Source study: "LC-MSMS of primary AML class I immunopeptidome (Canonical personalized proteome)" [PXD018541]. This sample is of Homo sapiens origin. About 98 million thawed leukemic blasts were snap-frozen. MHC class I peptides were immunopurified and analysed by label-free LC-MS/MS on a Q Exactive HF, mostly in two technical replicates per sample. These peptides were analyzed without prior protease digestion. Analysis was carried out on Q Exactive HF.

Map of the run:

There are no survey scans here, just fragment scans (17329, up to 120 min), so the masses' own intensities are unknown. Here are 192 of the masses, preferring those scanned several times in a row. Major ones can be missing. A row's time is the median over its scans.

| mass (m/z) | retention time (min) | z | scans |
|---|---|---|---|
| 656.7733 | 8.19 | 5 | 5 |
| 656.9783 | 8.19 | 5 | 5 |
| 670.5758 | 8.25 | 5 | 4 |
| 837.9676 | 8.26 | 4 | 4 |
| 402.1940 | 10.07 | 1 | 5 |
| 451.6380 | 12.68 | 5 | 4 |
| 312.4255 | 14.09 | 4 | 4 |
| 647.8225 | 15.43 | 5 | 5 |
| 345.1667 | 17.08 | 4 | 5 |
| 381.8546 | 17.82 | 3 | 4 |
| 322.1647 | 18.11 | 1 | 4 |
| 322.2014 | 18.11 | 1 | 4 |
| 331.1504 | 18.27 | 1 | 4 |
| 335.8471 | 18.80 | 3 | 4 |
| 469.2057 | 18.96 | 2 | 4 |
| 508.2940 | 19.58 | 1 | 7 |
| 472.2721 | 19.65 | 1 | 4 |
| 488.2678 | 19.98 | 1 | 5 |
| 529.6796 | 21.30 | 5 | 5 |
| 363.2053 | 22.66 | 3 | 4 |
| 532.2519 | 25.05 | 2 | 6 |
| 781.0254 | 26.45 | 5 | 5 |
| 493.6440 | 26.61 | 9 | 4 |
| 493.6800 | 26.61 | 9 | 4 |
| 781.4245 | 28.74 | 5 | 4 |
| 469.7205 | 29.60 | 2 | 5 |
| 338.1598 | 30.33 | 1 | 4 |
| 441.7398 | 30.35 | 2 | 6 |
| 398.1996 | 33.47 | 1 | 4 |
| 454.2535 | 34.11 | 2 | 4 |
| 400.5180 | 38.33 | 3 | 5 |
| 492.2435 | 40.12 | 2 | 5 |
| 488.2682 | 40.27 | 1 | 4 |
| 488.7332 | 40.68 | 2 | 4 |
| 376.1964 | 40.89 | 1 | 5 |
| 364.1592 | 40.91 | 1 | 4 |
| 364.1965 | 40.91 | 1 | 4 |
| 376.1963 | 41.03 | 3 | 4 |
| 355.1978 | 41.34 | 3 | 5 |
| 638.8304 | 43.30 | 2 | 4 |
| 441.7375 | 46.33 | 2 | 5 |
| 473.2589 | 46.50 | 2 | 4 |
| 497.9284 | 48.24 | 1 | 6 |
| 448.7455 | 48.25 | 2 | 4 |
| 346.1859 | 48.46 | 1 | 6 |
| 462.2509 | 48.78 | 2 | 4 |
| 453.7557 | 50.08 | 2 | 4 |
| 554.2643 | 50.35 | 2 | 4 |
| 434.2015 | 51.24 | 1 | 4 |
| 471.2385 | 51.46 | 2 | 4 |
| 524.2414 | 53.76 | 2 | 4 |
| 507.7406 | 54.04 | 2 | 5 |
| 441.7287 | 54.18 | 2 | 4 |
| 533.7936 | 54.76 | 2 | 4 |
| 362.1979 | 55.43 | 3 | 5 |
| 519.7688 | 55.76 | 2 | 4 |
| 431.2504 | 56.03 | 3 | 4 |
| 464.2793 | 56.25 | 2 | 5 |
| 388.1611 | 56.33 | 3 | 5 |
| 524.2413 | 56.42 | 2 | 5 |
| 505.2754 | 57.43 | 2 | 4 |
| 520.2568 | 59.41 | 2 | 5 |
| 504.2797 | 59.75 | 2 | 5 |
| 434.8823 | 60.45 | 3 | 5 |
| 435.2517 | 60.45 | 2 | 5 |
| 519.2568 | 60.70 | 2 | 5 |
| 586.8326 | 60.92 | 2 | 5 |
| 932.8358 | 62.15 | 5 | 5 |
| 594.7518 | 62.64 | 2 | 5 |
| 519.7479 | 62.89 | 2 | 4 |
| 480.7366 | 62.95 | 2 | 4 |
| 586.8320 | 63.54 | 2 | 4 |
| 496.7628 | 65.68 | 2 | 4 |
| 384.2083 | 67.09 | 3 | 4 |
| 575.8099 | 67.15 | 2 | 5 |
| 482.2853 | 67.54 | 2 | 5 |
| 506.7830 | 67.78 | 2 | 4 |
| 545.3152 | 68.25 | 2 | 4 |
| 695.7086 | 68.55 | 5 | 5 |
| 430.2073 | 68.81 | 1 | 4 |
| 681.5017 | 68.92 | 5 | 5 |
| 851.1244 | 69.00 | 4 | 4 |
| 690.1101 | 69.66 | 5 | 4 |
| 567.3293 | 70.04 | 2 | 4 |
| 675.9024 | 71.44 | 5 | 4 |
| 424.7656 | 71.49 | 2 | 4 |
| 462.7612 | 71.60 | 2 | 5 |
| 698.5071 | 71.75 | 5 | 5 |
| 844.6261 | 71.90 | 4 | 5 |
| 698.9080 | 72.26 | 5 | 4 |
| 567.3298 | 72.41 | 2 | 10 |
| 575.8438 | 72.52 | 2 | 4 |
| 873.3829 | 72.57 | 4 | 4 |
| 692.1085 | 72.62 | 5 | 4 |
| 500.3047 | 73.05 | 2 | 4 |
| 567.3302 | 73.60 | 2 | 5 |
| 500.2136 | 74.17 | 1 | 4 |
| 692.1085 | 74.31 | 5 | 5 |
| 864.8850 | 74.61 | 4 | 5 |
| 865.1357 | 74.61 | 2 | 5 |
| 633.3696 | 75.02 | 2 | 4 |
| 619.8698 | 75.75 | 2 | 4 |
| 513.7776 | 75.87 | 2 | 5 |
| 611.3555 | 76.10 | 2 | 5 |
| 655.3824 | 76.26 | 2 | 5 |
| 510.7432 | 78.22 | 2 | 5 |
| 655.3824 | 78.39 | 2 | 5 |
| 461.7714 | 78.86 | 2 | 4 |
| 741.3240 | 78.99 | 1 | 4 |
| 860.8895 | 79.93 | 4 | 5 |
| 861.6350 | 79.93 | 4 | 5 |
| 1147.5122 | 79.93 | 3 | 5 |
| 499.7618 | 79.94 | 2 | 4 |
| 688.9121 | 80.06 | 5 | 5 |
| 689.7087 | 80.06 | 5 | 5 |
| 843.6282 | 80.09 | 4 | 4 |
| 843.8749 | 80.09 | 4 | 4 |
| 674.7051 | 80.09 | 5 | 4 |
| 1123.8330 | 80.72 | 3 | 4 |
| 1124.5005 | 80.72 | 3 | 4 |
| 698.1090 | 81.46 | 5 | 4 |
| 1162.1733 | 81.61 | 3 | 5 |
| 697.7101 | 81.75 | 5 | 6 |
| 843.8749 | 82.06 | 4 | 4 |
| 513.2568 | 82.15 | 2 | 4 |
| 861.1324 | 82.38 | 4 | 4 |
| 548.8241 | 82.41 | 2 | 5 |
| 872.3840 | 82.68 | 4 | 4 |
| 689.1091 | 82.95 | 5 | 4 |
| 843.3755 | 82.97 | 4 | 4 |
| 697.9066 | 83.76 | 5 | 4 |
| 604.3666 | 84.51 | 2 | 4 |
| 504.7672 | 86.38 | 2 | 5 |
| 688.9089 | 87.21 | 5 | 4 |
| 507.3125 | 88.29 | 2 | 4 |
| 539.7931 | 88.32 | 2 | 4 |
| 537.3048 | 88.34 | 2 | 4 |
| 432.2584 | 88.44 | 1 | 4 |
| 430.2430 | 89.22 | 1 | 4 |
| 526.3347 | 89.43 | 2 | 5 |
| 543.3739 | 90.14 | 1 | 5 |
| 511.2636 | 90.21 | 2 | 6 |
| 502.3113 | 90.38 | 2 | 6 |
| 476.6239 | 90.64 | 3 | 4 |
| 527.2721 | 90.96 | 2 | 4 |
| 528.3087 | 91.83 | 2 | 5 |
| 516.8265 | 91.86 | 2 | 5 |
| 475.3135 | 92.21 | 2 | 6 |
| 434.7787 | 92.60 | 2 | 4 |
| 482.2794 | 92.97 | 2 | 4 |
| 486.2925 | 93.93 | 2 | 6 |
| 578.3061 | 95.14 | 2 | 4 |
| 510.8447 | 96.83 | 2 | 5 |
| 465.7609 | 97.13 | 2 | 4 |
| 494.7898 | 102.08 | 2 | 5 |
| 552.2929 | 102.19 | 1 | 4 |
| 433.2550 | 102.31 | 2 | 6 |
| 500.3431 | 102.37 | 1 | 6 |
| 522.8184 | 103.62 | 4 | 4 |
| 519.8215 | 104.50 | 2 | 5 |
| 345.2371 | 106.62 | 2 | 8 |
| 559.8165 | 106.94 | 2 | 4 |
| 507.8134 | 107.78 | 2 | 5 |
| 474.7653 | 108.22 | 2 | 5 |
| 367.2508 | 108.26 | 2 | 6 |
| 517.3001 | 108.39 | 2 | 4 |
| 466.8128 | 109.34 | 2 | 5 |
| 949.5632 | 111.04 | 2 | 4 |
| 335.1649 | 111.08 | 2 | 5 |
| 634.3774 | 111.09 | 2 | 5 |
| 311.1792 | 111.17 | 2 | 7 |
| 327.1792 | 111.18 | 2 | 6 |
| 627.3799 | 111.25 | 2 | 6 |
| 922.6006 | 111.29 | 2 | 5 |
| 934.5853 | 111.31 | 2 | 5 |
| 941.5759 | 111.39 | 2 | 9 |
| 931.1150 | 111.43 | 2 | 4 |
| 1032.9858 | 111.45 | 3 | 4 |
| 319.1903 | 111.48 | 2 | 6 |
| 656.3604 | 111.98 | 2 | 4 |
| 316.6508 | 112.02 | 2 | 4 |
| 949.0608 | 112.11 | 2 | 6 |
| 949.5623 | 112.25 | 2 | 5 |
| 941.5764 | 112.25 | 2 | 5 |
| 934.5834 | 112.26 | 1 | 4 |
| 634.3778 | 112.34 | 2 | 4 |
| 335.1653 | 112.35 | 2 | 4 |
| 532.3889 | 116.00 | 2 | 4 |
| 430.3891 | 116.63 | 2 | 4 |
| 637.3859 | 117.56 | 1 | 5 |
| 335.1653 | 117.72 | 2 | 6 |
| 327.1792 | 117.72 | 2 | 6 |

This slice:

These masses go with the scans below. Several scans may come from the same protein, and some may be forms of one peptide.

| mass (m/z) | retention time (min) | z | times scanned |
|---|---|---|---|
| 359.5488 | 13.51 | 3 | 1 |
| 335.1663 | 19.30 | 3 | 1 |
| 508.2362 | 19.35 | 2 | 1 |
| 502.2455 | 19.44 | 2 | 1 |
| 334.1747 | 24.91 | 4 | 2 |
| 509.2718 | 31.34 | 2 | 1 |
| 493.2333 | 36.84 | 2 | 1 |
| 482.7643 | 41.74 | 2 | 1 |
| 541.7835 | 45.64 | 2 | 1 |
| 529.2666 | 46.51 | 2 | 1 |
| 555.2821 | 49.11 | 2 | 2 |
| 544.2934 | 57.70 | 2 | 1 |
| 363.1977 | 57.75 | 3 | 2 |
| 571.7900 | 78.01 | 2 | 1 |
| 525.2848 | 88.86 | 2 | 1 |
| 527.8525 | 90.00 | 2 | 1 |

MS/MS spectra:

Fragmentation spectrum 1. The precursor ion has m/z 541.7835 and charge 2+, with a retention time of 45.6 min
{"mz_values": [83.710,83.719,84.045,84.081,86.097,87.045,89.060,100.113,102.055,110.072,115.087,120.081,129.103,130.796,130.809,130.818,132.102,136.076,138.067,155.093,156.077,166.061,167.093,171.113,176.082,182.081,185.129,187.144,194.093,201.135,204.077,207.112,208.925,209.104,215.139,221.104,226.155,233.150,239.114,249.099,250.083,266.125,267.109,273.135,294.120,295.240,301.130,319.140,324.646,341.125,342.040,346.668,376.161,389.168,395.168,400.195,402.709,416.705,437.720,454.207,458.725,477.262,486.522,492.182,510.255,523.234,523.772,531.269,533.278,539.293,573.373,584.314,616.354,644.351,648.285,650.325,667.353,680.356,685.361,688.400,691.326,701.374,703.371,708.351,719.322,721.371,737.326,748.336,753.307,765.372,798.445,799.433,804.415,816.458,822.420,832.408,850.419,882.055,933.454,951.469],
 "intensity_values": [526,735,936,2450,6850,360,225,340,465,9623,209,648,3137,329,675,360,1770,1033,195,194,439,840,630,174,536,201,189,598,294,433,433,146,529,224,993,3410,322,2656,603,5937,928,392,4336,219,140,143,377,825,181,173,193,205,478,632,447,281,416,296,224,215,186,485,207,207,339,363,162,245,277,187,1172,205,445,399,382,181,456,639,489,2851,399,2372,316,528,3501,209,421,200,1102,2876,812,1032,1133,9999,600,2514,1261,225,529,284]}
Top candidate: EHQDRALTL [99%]
Annotation:
| m/z | ion |
|---|---|
| 816.458 | y7 |
| 110.072 | immonium H |
| 86.097 | immonium L/I |
| 249.099 | b2-H2O |
| 267.109 | b2 |
| 719.322 | b6-H2O |
| 688.400 | y6 |
| 233.150 | y2 |
| 832.408 | b7-H2O |
| 132.102 | y1 |
| 850.419 | b7 |
| 573.373 | y5 |
| 799.433 | y7-NH3 |
| 215.139 | y2-H2O |
| 84.045 | immonium E-H2O |
| 798.445 | y7-H2O |
| 239.114 | a2 |
| 822.420 | a7 |
| 933.454 | b8-H2O |
| 477.262 | y8²⁺ |
| 102.055 | a1 |
| 395.168 | b3 |
| 737.326 | b6 |
| 266.125 | int(HQ) |
| 648.285 | b5-H2O |
| 416.705 | b7-H2O²⁺ |
| 951.469 | b8 |
| 400.195 | int(QDR) |
| 492.182 | b4-H2O |
| 185.129 | int(AL) |
| 324.646 | b5-H2O²⁺ |

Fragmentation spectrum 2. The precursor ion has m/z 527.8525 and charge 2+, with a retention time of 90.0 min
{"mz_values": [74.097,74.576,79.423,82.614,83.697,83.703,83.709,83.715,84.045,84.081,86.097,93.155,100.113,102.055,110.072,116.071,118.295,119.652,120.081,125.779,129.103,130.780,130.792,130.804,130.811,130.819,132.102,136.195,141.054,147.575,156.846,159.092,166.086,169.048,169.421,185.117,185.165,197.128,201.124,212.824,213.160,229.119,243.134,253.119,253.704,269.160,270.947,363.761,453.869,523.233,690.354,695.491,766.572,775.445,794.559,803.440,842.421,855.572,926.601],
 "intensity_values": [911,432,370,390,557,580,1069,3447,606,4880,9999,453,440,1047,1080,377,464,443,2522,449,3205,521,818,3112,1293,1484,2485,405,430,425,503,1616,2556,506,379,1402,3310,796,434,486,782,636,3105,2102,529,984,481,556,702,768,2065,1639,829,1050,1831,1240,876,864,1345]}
Top candidate: KALRLLVEL [95%]
Annotation:
| m/z | ion |
|---|---|
| 86.097 | immonium L/I |
| 84.081 | immonium K-NH3 |
| 243.134 | y2-H2O |
| 132.102 | y1 |
| 794.559 | b7 |
| 695.491 | b6 |
| 926.601 | y8 |
| 102.055 | immonium E |
| 855.572 | y7 |
| 84.045 | immonium E-H2O |

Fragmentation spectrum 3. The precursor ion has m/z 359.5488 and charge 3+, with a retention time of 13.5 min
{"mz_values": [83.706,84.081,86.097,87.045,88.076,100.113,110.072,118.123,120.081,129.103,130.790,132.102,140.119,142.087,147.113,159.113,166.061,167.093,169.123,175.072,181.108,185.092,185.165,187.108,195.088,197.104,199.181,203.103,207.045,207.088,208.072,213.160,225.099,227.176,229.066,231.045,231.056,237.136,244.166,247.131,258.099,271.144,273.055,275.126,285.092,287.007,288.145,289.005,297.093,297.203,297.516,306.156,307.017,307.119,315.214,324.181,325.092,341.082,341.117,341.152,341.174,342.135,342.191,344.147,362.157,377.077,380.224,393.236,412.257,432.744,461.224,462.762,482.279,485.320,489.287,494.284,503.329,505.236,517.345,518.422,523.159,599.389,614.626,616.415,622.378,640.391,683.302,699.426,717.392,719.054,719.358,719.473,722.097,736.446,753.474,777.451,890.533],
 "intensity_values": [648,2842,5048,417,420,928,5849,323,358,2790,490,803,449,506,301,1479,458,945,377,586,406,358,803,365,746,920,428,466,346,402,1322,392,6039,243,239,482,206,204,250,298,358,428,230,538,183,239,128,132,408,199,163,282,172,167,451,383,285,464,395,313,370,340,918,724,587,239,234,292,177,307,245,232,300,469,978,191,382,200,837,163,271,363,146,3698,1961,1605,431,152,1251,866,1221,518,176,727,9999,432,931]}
Top candidate: VSHHVRTKL [99%]
Annotation:
| m/z | ion |
|---|---|
| 753.474 | y6 |
| 110.072 | immonium H |
| 86.097 | immonium L/I |
| 616.415 | y5 |
| 84.081 | immonium K-NH3 |
| 159.113 | a2 |
| 489.287 | y8²⁺ |
| 890.533 | y7 |
| 517.345 | y4 |
| 132.102 | y1 |
| 736.446 | y6-NH3 |
| 344.147 | int(SHH-H2O) |
| 362.157 | int(SHH) |
| 485.320 | int(VRTK) |
| 187.108 | b2 |
| 599.389 | y5-NH3 |
| 393.236 | int(HVR) |
| 306.156 | b3-H2O |
| 461.224 | b4 |
| 494.284 | int(HVRT) |
| 297.516 | y7³⁺ |

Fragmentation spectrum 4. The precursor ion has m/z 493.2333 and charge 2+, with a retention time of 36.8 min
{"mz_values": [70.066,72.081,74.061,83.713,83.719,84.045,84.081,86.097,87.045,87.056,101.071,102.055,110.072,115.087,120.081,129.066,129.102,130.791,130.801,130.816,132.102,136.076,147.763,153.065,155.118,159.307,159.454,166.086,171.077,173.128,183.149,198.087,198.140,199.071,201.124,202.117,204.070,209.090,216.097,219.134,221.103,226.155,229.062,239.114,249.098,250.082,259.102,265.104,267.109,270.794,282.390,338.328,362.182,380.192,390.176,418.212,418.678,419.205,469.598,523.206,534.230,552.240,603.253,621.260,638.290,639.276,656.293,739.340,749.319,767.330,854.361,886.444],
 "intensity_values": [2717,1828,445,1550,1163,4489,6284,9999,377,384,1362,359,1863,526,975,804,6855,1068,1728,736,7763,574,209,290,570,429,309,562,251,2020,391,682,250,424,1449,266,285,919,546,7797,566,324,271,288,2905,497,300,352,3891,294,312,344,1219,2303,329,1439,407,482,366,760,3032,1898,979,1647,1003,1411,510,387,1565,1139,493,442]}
Top candidate: EHLGDSQSL [99%]
Annotation:
| m/z | ion |
|---|---|
| 86.097 | immonium L/I |
| 219.134 | y2 |
| 132.102 | y1 |
| 84.045 | immonium E-H2O |
| 267.109 | b2 |
| 534.230 | b5-H2O |
| 249.098 | b2-H2O |
| 380.192 | b3 |
| 552.240 | b5 |
| 110.072 | immonium H |
| 621.260 | b6-H2O |
| 749.319 | b7-H2O |
| 201.124 | y2-H2O |
| 639.276 | b6 |
| 101.071 | immonium Q |
| 362.182 | b3-H2O |
| 767.330 | b7 |
| 198.087 | int(SQ-H2O) |
| 216.097 | int(SQ) |
| 854.361 | b8 |
| 419.205 | b4-H2O |
| 418.678 | b8-H2O²⁺ |
| 739.340 | a7 |
| 102.055 | a1 |
| 239.114 | a2 |

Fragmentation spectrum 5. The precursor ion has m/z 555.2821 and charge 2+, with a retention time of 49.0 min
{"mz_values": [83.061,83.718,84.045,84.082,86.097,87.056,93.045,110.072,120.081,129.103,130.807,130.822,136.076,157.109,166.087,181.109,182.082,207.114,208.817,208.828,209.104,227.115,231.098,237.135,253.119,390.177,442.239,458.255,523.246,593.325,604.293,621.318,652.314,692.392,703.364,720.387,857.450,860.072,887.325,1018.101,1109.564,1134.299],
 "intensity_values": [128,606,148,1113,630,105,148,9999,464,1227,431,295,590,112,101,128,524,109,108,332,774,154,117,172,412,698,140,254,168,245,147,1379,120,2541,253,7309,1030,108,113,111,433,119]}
Top candidate: RVAMYVHAY [99%]
Annotation:
| m/z | ion |
|---|---|
| 110.072 | immonium H |
| 720.387 | b6 |
| 692.392 | a6 |
| 621.318 | b5 |
| 857.450 | b7 |
| 209.104 | int(HA) |
| 390.177 | y3 |
| 136.076 | immonium Y |
| 182.082 | y1 |
| 1109.564 | p |
| 253.119 | y2 |
| 458.255 | b4 |
| 703.364 | b6-NH3 |
| 593.325 | a5 |
| 237.135 | int(VH) |
| 604.293 | b5-NH3 |
| 181.109 | int(HA-CO) |
| 652.314 | y5 |

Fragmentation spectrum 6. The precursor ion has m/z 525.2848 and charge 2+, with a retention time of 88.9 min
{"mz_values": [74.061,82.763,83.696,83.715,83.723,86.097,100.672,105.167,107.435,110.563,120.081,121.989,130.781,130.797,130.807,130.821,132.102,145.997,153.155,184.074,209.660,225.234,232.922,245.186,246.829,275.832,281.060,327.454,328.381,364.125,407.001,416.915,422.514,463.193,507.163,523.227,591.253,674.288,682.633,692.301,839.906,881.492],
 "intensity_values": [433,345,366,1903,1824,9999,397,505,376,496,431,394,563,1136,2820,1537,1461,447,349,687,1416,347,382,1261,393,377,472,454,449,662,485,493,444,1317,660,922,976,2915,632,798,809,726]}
Top candidate: [-17.0265]-QHDVQTLLL [99%]
Annotation:
| m/z | ion |
|---|---|
| 86.097 | immonium L/I |
| 674.288 | b6-H2O |
| 132.102 | y1 |
| 463.193 | b4 |
| 245.186 | y2 |
| 591.253 | b5 |
| 692.301 | b6 |
| 364.125 | b3 |
| 74.061 | immonium T |

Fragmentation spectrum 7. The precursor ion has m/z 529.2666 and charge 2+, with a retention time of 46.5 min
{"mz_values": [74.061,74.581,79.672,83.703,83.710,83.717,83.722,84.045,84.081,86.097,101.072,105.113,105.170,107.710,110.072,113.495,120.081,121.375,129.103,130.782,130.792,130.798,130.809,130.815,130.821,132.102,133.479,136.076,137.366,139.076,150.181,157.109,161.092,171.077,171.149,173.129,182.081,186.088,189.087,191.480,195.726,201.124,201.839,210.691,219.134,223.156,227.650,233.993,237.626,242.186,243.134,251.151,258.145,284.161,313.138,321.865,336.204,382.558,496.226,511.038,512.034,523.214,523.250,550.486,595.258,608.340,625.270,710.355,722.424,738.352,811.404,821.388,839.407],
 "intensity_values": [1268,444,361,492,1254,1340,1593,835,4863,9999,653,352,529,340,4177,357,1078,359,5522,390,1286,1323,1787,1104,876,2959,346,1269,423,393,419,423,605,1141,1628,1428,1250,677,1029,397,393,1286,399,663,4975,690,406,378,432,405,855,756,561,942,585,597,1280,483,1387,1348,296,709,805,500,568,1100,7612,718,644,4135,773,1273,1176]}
Top candidate: RHSDELTSL [99%]
Annotation:
| m/z | ion |
|---|---|
| 86.097 | immonium L/I |
| 625.270 | b5 |
| 219.134 | y2 |
| 110.072 | immonium H |
| 738.352 | b6 |
| 132.102 | y1 |
| 496.226 | b4 |
| 201.124 | y2-H2O |
| 821.388 | b7-H2O |
| 74.061 | immonium T |
| 839.407 | b7 |
| 171.077 | int(TS-H2O) |
| 189.087 | int(TS) |
| 243.134 | int(EL) |
| 84.045 | immonium E-H2O |
| 811.404 | a7 |
| 710.355 | a6 |
| 161.092 | int(TS-CO) |
| 313.138 | b5²⁺ |

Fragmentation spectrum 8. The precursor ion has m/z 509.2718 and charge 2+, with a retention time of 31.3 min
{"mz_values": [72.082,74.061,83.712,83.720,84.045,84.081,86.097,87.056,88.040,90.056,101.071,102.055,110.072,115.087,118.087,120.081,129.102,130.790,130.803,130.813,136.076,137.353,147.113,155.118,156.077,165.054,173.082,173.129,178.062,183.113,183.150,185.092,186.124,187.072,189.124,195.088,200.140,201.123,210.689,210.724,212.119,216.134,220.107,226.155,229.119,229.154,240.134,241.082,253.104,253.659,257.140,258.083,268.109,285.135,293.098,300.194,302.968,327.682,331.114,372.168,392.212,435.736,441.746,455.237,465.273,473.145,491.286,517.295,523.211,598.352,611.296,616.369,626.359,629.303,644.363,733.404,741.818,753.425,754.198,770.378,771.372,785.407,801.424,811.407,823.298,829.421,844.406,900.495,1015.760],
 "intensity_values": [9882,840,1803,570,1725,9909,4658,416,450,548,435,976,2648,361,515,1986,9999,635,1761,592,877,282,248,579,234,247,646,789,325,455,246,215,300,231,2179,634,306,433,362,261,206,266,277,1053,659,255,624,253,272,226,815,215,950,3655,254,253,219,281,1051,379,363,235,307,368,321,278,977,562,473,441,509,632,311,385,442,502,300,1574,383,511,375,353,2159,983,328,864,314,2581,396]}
Top candidate: FHSKESIVA [99%]
Annotation:
| m/z | ion |
|---|---|
| 84.081 | immonium K-NH3 |
| 72.082 | immonium V |
| 86.097 | immonium L/I |
| 285.135 | b2 |
| 110.072 | immonium H |
| 189.124 | y2 |
| 801.424 | a7 |
| 120.081 | immonium F |
| 84.045 | immonium E-H2O |
| 811.407 | b7-H2O |
| 102.055 | immonium E |
| 829.421 | b7 |
| 257.140 | a2 |
| 90.056 | y1 |
| 611.296 | b5-H2O |
| 733.404 | y7 |
| 629.303 | b5 |
| 372.168 | b3 |
| 300.194 | int(SIV) |
| 435.736 | y8²⁺ |

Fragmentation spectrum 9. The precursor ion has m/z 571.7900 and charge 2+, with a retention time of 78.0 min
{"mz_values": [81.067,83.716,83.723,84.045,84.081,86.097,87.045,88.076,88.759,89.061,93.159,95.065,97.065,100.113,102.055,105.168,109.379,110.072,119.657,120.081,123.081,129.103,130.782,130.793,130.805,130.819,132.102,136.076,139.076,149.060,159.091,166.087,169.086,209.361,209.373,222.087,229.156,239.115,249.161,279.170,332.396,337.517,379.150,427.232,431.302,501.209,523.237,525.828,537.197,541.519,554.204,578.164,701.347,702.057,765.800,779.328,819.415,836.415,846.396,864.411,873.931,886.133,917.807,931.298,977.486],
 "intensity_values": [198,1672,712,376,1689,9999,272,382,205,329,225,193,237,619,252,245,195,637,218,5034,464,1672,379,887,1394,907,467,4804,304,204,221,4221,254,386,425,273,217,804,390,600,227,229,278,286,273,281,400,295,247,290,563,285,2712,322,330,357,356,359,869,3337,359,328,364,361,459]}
Top candidate: KTQDVEYIF [90%]
Annotation:
| m/z | ion |
|---|---|
| 86.097 | immonium L/I |
| 120.081 | immonium F |
| 136.076 | immonium Y |
| 166.087 | y1 |
| 864.411 | b7 |
| 701.347 | b6 |
| 84.081 | immonium K-NH3 |
| 846.396 | b7-H2O |
| 279.170 | y2 |
| 977.486 | b8 |
| 84.045 | immonium E-H2O |
| 836.415 | a7 |
| 102.055 | immonium E |

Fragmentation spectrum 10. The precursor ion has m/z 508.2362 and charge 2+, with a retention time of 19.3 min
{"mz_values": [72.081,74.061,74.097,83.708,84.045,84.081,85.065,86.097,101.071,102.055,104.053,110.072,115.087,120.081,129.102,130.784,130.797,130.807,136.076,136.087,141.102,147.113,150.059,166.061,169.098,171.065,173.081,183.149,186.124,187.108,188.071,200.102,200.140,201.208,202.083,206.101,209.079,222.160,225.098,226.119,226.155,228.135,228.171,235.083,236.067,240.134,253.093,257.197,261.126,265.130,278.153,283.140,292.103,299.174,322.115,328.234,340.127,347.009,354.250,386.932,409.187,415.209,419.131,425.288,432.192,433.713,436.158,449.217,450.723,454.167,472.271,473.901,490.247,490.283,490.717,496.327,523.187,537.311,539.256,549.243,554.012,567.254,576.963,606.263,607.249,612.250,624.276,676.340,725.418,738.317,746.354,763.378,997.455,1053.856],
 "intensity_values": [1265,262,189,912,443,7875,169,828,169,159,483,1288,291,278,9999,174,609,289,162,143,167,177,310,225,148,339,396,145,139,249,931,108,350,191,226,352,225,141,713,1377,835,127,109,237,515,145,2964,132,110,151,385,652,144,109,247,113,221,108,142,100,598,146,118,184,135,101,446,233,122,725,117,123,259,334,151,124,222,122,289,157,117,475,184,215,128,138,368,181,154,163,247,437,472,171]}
Top candidate: DHSNIGNKM [99%]
Annotation:
| m/z | ion |
|---|---|
| 84.081 | immonium K-NH3 |
| 253.093 | b2 |
| 110.072 | immonium H |
| 86.097 | immonium L/I |
| 454.167 | b4 |
| 225.098 | a2 |
| 104.053 | immonium M |
| 567.254 | b5 |
| 436.158 | b4-H2O |
| 763.378 | y7 |
| 278.153 | y2 |
| 624.276 | b6 |
| 150.059 | y1 |
| 539.256 | a5 |
| 322.115 | b3-H2O |
| 746.354 | y7-NH3 |
| 235.083 | b2-H2O |
| 449.217 | y4 |
| 340.127 | b3 |
| 606.263 | b6-H2O |
| 676.340 | y6 |
| 738.317 | b7 |
| 549.243 | b5-H2O |
| 432.192 | y4-NH3 |
| 607.249 | b6-NH3 |
| 450.723 | y8²⁺ |
| 261.126 | y2-NH3 |
| 433.713 | b8²⁺ |

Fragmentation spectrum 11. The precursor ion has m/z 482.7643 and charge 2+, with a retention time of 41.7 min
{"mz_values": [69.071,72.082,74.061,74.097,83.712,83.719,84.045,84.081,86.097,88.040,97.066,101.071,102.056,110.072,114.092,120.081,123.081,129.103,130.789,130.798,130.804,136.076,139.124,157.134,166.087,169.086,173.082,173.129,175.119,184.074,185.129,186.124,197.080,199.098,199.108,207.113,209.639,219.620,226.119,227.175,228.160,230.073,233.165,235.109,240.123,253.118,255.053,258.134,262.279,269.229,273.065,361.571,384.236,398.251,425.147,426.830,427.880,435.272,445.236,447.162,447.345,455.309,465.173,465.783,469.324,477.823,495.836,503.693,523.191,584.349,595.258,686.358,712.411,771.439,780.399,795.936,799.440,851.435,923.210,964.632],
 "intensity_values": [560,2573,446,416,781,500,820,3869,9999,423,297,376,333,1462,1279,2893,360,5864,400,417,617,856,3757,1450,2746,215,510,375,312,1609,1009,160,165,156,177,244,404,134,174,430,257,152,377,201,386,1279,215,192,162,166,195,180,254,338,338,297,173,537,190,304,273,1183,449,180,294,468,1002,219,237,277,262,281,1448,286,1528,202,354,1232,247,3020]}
Top candidate: IAGRVSQSF [99%]
Annotation:
| m/z | ion |
|---|---|
| 86.097 | immonium L/I |
| 120.081 | immonium F |
| 166.087 | y1 |
| 72.082 | immonium V |
| 780.399 | y7 |
| 157.134 | a2 |
| 712.411 | b7 |
| 253.118 | y2 |
| 851.435 | y8 |
| 185.129 | b2 |
| 84.045 | immonium Q-NH3 |
| 101.071 | immonium Q |
| 799.440 | b8 |
| 398.251 | b4 |
| 584.349 | b6 |
| 384.236 | int(AGRV) |
| 235.109 | y2-H2O |

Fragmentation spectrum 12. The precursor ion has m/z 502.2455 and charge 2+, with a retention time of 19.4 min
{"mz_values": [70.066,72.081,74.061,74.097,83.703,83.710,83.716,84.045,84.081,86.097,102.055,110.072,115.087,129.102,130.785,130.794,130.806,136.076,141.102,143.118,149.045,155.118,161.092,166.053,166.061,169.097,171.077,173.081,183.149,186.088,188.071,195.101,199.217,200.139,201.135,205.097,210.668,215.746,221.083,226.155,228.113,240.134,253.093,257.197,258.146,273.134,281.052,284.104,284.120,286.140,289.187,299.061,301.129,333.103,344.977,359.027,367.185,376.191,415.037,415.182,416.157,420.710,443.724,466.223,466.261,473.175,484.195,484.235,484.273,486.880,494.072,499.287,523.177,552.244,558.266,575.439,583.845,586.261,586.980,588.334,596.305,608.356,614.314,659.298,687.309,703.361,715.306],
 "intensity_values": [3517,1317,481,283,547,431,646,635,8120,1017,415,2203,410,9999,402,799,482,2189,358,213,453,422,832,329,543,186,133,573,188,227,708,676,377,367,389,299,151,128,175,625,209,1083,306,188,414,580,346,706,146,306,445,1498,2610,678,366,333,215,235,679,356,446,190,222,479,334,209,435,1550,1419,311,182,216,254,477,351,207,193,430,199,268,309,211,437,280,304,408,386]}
Top candidate: YHDGIEKAA [99%]
Annotation:
| m/z | ion |
|---|---|
| 84.081 | immonium K-NH3 |
| 301.129 | b2 |
| 110.072 | immonium H |
| 136.076 | immonium Y |
| 86.097 | immonium L/I |
| 161.092 | y2 |
| 84.045 | immonium E-H2O |
| 273.134 | a2 |
| 416.157 | b3 |
| 289.187 | y3 |
| 586.261 | b5 |
| 102.055 | immonium E |
| 703.361 | y7 |
| 715.306 | b6 |
| 558.266 | a5 |
| 687.309 | a6 |
| 588.334 | y6 |
| 473.175 | b4 |
| 420.710 | y8²⁺ |

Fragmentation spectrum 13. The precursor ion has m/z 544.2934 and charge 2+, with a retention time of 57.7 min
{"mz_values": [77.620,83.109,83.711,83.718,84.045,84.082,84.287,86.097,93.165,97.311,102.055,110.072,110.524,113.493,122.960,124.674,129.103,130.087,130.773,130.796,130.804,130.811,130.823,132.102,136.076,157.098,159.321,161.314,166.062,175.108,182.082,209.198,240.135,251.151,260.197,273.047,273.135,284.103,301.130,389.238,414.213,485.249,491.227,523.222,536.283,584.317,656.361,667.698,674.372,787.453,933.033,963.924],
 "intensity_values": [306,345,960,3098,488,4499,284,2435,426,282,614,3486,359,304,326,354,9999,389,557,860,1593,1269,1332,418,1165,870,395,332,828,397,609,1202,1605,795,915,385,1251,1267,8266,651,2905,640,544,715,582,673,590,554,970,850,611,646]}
Top candidate: YHIAVDEKL [99%]
Annotation:
| m/z | ion |
|---|---|
| 301.130 | b2 |
| 84.082 | immonium K-NH3 |
| 110.072 | immonium H |
| 414.213 | b3 |
| 86.097 | immonium L/I |
| 273.135 | a2 |
| 136.076 | immonium Y |
| 674.372 | y6 |
| 260.197 | y2 |
| 787.453 | y7 |
| 584.317 | b5 |
| 389.238 | y3 |
| 485.249 | b4 |
| 102.055 | immonium E |
| 656.361 | y6-H2O |
| 84.045 | immonium E-H2O |
| 132.102 | y1 |

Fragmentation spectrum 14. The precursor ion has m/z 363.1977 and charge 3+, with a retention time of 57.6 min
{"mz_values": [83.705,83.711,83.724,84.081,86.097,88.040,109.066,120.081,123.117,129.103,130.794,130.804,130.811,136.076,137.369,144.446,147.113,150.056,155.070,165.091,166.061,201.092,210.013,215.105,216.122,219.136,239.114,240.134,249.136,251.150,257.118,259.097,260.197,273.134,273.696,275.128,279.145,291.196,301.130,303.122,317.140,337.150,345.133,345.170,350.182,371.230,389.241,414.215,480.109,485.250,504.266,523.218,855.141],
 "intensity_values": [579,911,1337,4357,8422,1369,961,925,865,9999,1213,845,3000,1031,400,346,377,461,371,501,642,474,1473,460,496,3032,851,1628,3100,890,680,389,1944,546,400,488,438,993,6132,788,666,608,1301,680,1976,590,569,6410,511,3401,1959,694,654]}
Same neutral mass as scan 13, at another charge and at about the same time. Shared peaks include scan 13's b2, b3, b4, y2 and y3.
Top candidate: YHIAVDEKL [99%]
Annotation:
| m/z | ion |
|---|---|
| 86.097 | immonium L/I |
| 414.215 | b3 |
| 301.130 | b2 |
| 84.081 | immonium K-NH3 |
| 485.250 | b4 |
| 504.266 | y4 |
| 260.197 | y2 |
| 88.040 | immonium D |
| 136.076 | immonium Y |
| 371.230 | y3-H2O |
| 389.241 | y3 |
| 273.134 | a2 |

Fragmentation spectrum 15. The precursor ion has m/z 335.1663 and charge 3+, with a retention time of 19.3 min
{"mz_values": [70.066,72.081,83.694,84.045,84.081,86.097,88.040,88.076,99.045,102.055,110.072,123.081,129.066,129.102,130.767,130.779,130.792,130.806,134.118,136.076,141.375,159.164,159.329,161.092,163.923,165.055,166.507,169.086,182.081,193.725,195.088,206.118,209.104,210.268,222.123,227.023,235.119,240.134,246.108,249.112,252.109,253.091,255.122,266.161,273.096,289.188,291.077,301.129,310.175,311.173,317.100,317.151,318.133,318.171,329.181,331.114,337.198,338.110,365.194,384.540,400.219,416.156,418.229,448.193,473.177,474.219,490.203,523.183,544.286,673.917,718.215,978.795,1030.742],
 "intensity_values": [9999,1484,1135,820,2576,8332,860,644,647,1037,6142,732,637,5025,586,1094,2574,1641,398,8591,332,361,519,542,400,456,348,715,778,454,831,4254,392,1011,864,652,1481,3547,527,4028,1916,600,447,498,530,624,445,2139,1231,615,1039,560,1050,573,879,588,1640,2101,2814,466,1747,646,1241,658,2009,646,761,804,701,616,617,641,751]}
The same neutral mass as scan 12, at another charge and at about the same time. The peaks in common include scan 12's b2, b3, b4, y2 and y3.
Top candidate: YHDGIEKAA [99%]
Annotation:
| m/z | ion |
|---|---|
| 136.076 | immonium Y |
| 86.097 | immonium L/I |
| 110.072 | immonium H |
| 84.081 | immonium K-NH3 |
| 301.129 | b2 |
| 473.177 | b4 |
| 400.219 | y4-H2O |
| 418.229 | y4 |
| 102.055 | immonium E |
| 329.181 | int(EKA) |
| 88.040 | immonium D |
| 84.045 | immonium E-H2O |
| 416.156 | b3 |
| 289.188 | y3 |
| 311.173 | int(EKA-H2O) |
| 161.092 | y2 |
| 266.161 | y5²⁺ |

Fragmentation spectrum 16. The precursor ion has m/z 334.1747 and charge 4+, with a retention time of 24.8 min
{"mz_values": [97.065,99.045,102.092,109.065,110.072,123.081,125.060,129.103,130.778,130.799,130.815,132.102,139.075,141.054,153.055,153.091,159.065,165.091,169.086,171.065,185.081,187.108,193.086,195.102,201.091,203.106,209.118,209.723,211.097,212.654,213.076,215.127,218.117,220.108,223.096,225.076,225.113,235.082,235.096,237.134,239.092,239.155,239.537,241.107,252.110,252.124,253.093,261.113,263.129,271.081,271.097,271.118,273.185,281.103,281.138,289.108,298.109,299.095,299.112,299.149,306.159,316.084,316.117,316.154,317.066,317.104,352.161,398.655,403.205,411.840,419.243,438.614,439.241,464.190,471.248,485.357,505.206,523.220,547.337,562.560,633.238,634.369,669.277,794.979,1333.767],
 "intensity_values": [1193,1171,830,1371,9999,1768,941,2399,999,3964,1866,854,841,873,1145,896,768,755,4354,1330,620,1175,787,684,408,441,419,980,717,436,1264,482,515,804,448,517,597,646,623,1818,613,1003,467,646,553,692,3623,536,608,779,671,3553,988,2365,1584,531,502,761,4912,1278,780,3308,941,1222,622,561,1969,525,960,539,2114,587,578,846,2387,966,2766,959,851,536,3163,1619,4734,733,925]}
Top candidate: VHDPNHSKMRL [99%]
Annotation:
| m/z | ion |
|---|---|
| 110.072 | immonium H |
| 419.243 | y3 |
| 352.161 | b3 |
| 237.134 | b2 |
| 634.369 | y5 |
| 132.102 | y1 |
| 547.337 | y4 |
| 225.113 | b4²⁺ |

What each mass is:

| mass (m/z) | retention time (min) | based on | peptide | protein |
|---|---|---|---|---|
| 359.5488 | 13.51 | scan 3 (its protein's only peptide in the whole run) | VSHHVRTKL | NUCB2 (or a close relative) (rests on one peptide) |
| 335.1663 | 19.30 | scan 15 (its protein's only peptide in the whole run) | YHDGIEKAA | NUF2 (rests on one peptide) |
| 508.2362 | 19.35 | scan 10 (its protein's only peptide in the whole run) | DHSNIGNKM | RBM5 (rests on one peptide) |
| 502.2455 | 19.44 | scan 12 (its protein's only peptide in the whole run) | YHDGIEKAA | NUF2 (rests on one peptide) |
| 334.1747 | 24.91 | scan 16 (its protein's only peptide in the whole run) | VHDPNHSKMRL | KANSL1 (rests on one peptide) |
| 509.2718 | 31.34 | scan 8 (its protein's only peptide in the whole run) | FHSKESIVA | MIS18BP1 (rests on one peptide) |
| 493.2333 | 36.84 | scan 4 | EHLGDSQSL | PIKFYVE |
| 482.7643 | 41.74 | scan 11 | IAGRVSQSF | TGS1 |
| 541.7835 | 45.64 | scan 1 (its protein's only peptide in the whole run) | EHQDRALTL | CIITA (rests on one peptide) |
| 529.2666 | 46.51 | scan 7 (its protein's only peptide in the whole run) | RHSDELTSL | RAD50 (rests on one peptide) |
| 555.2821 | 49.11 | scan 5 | RVAMYVHAY | PSMA3 |
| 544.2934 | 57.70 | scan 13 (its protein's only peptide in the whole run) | YHIAVDEKL | WDR81 (rests on one peptide) |
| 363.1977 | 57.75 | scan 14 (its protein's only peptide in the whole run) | YHIAVDEKL | WDR81 (rests on one peptide) |
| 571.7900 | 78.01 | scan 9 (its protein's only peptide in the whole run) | KTQDVEYIF | HACL1 (rests on one peptide) |
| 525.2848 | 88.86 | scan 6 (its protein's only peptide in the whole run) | [-17.0265]-QHDVQTLLL | SAMD9L (rests on one peptide) |
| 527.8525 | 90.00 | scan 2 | KALRLLVEL | PREX1 |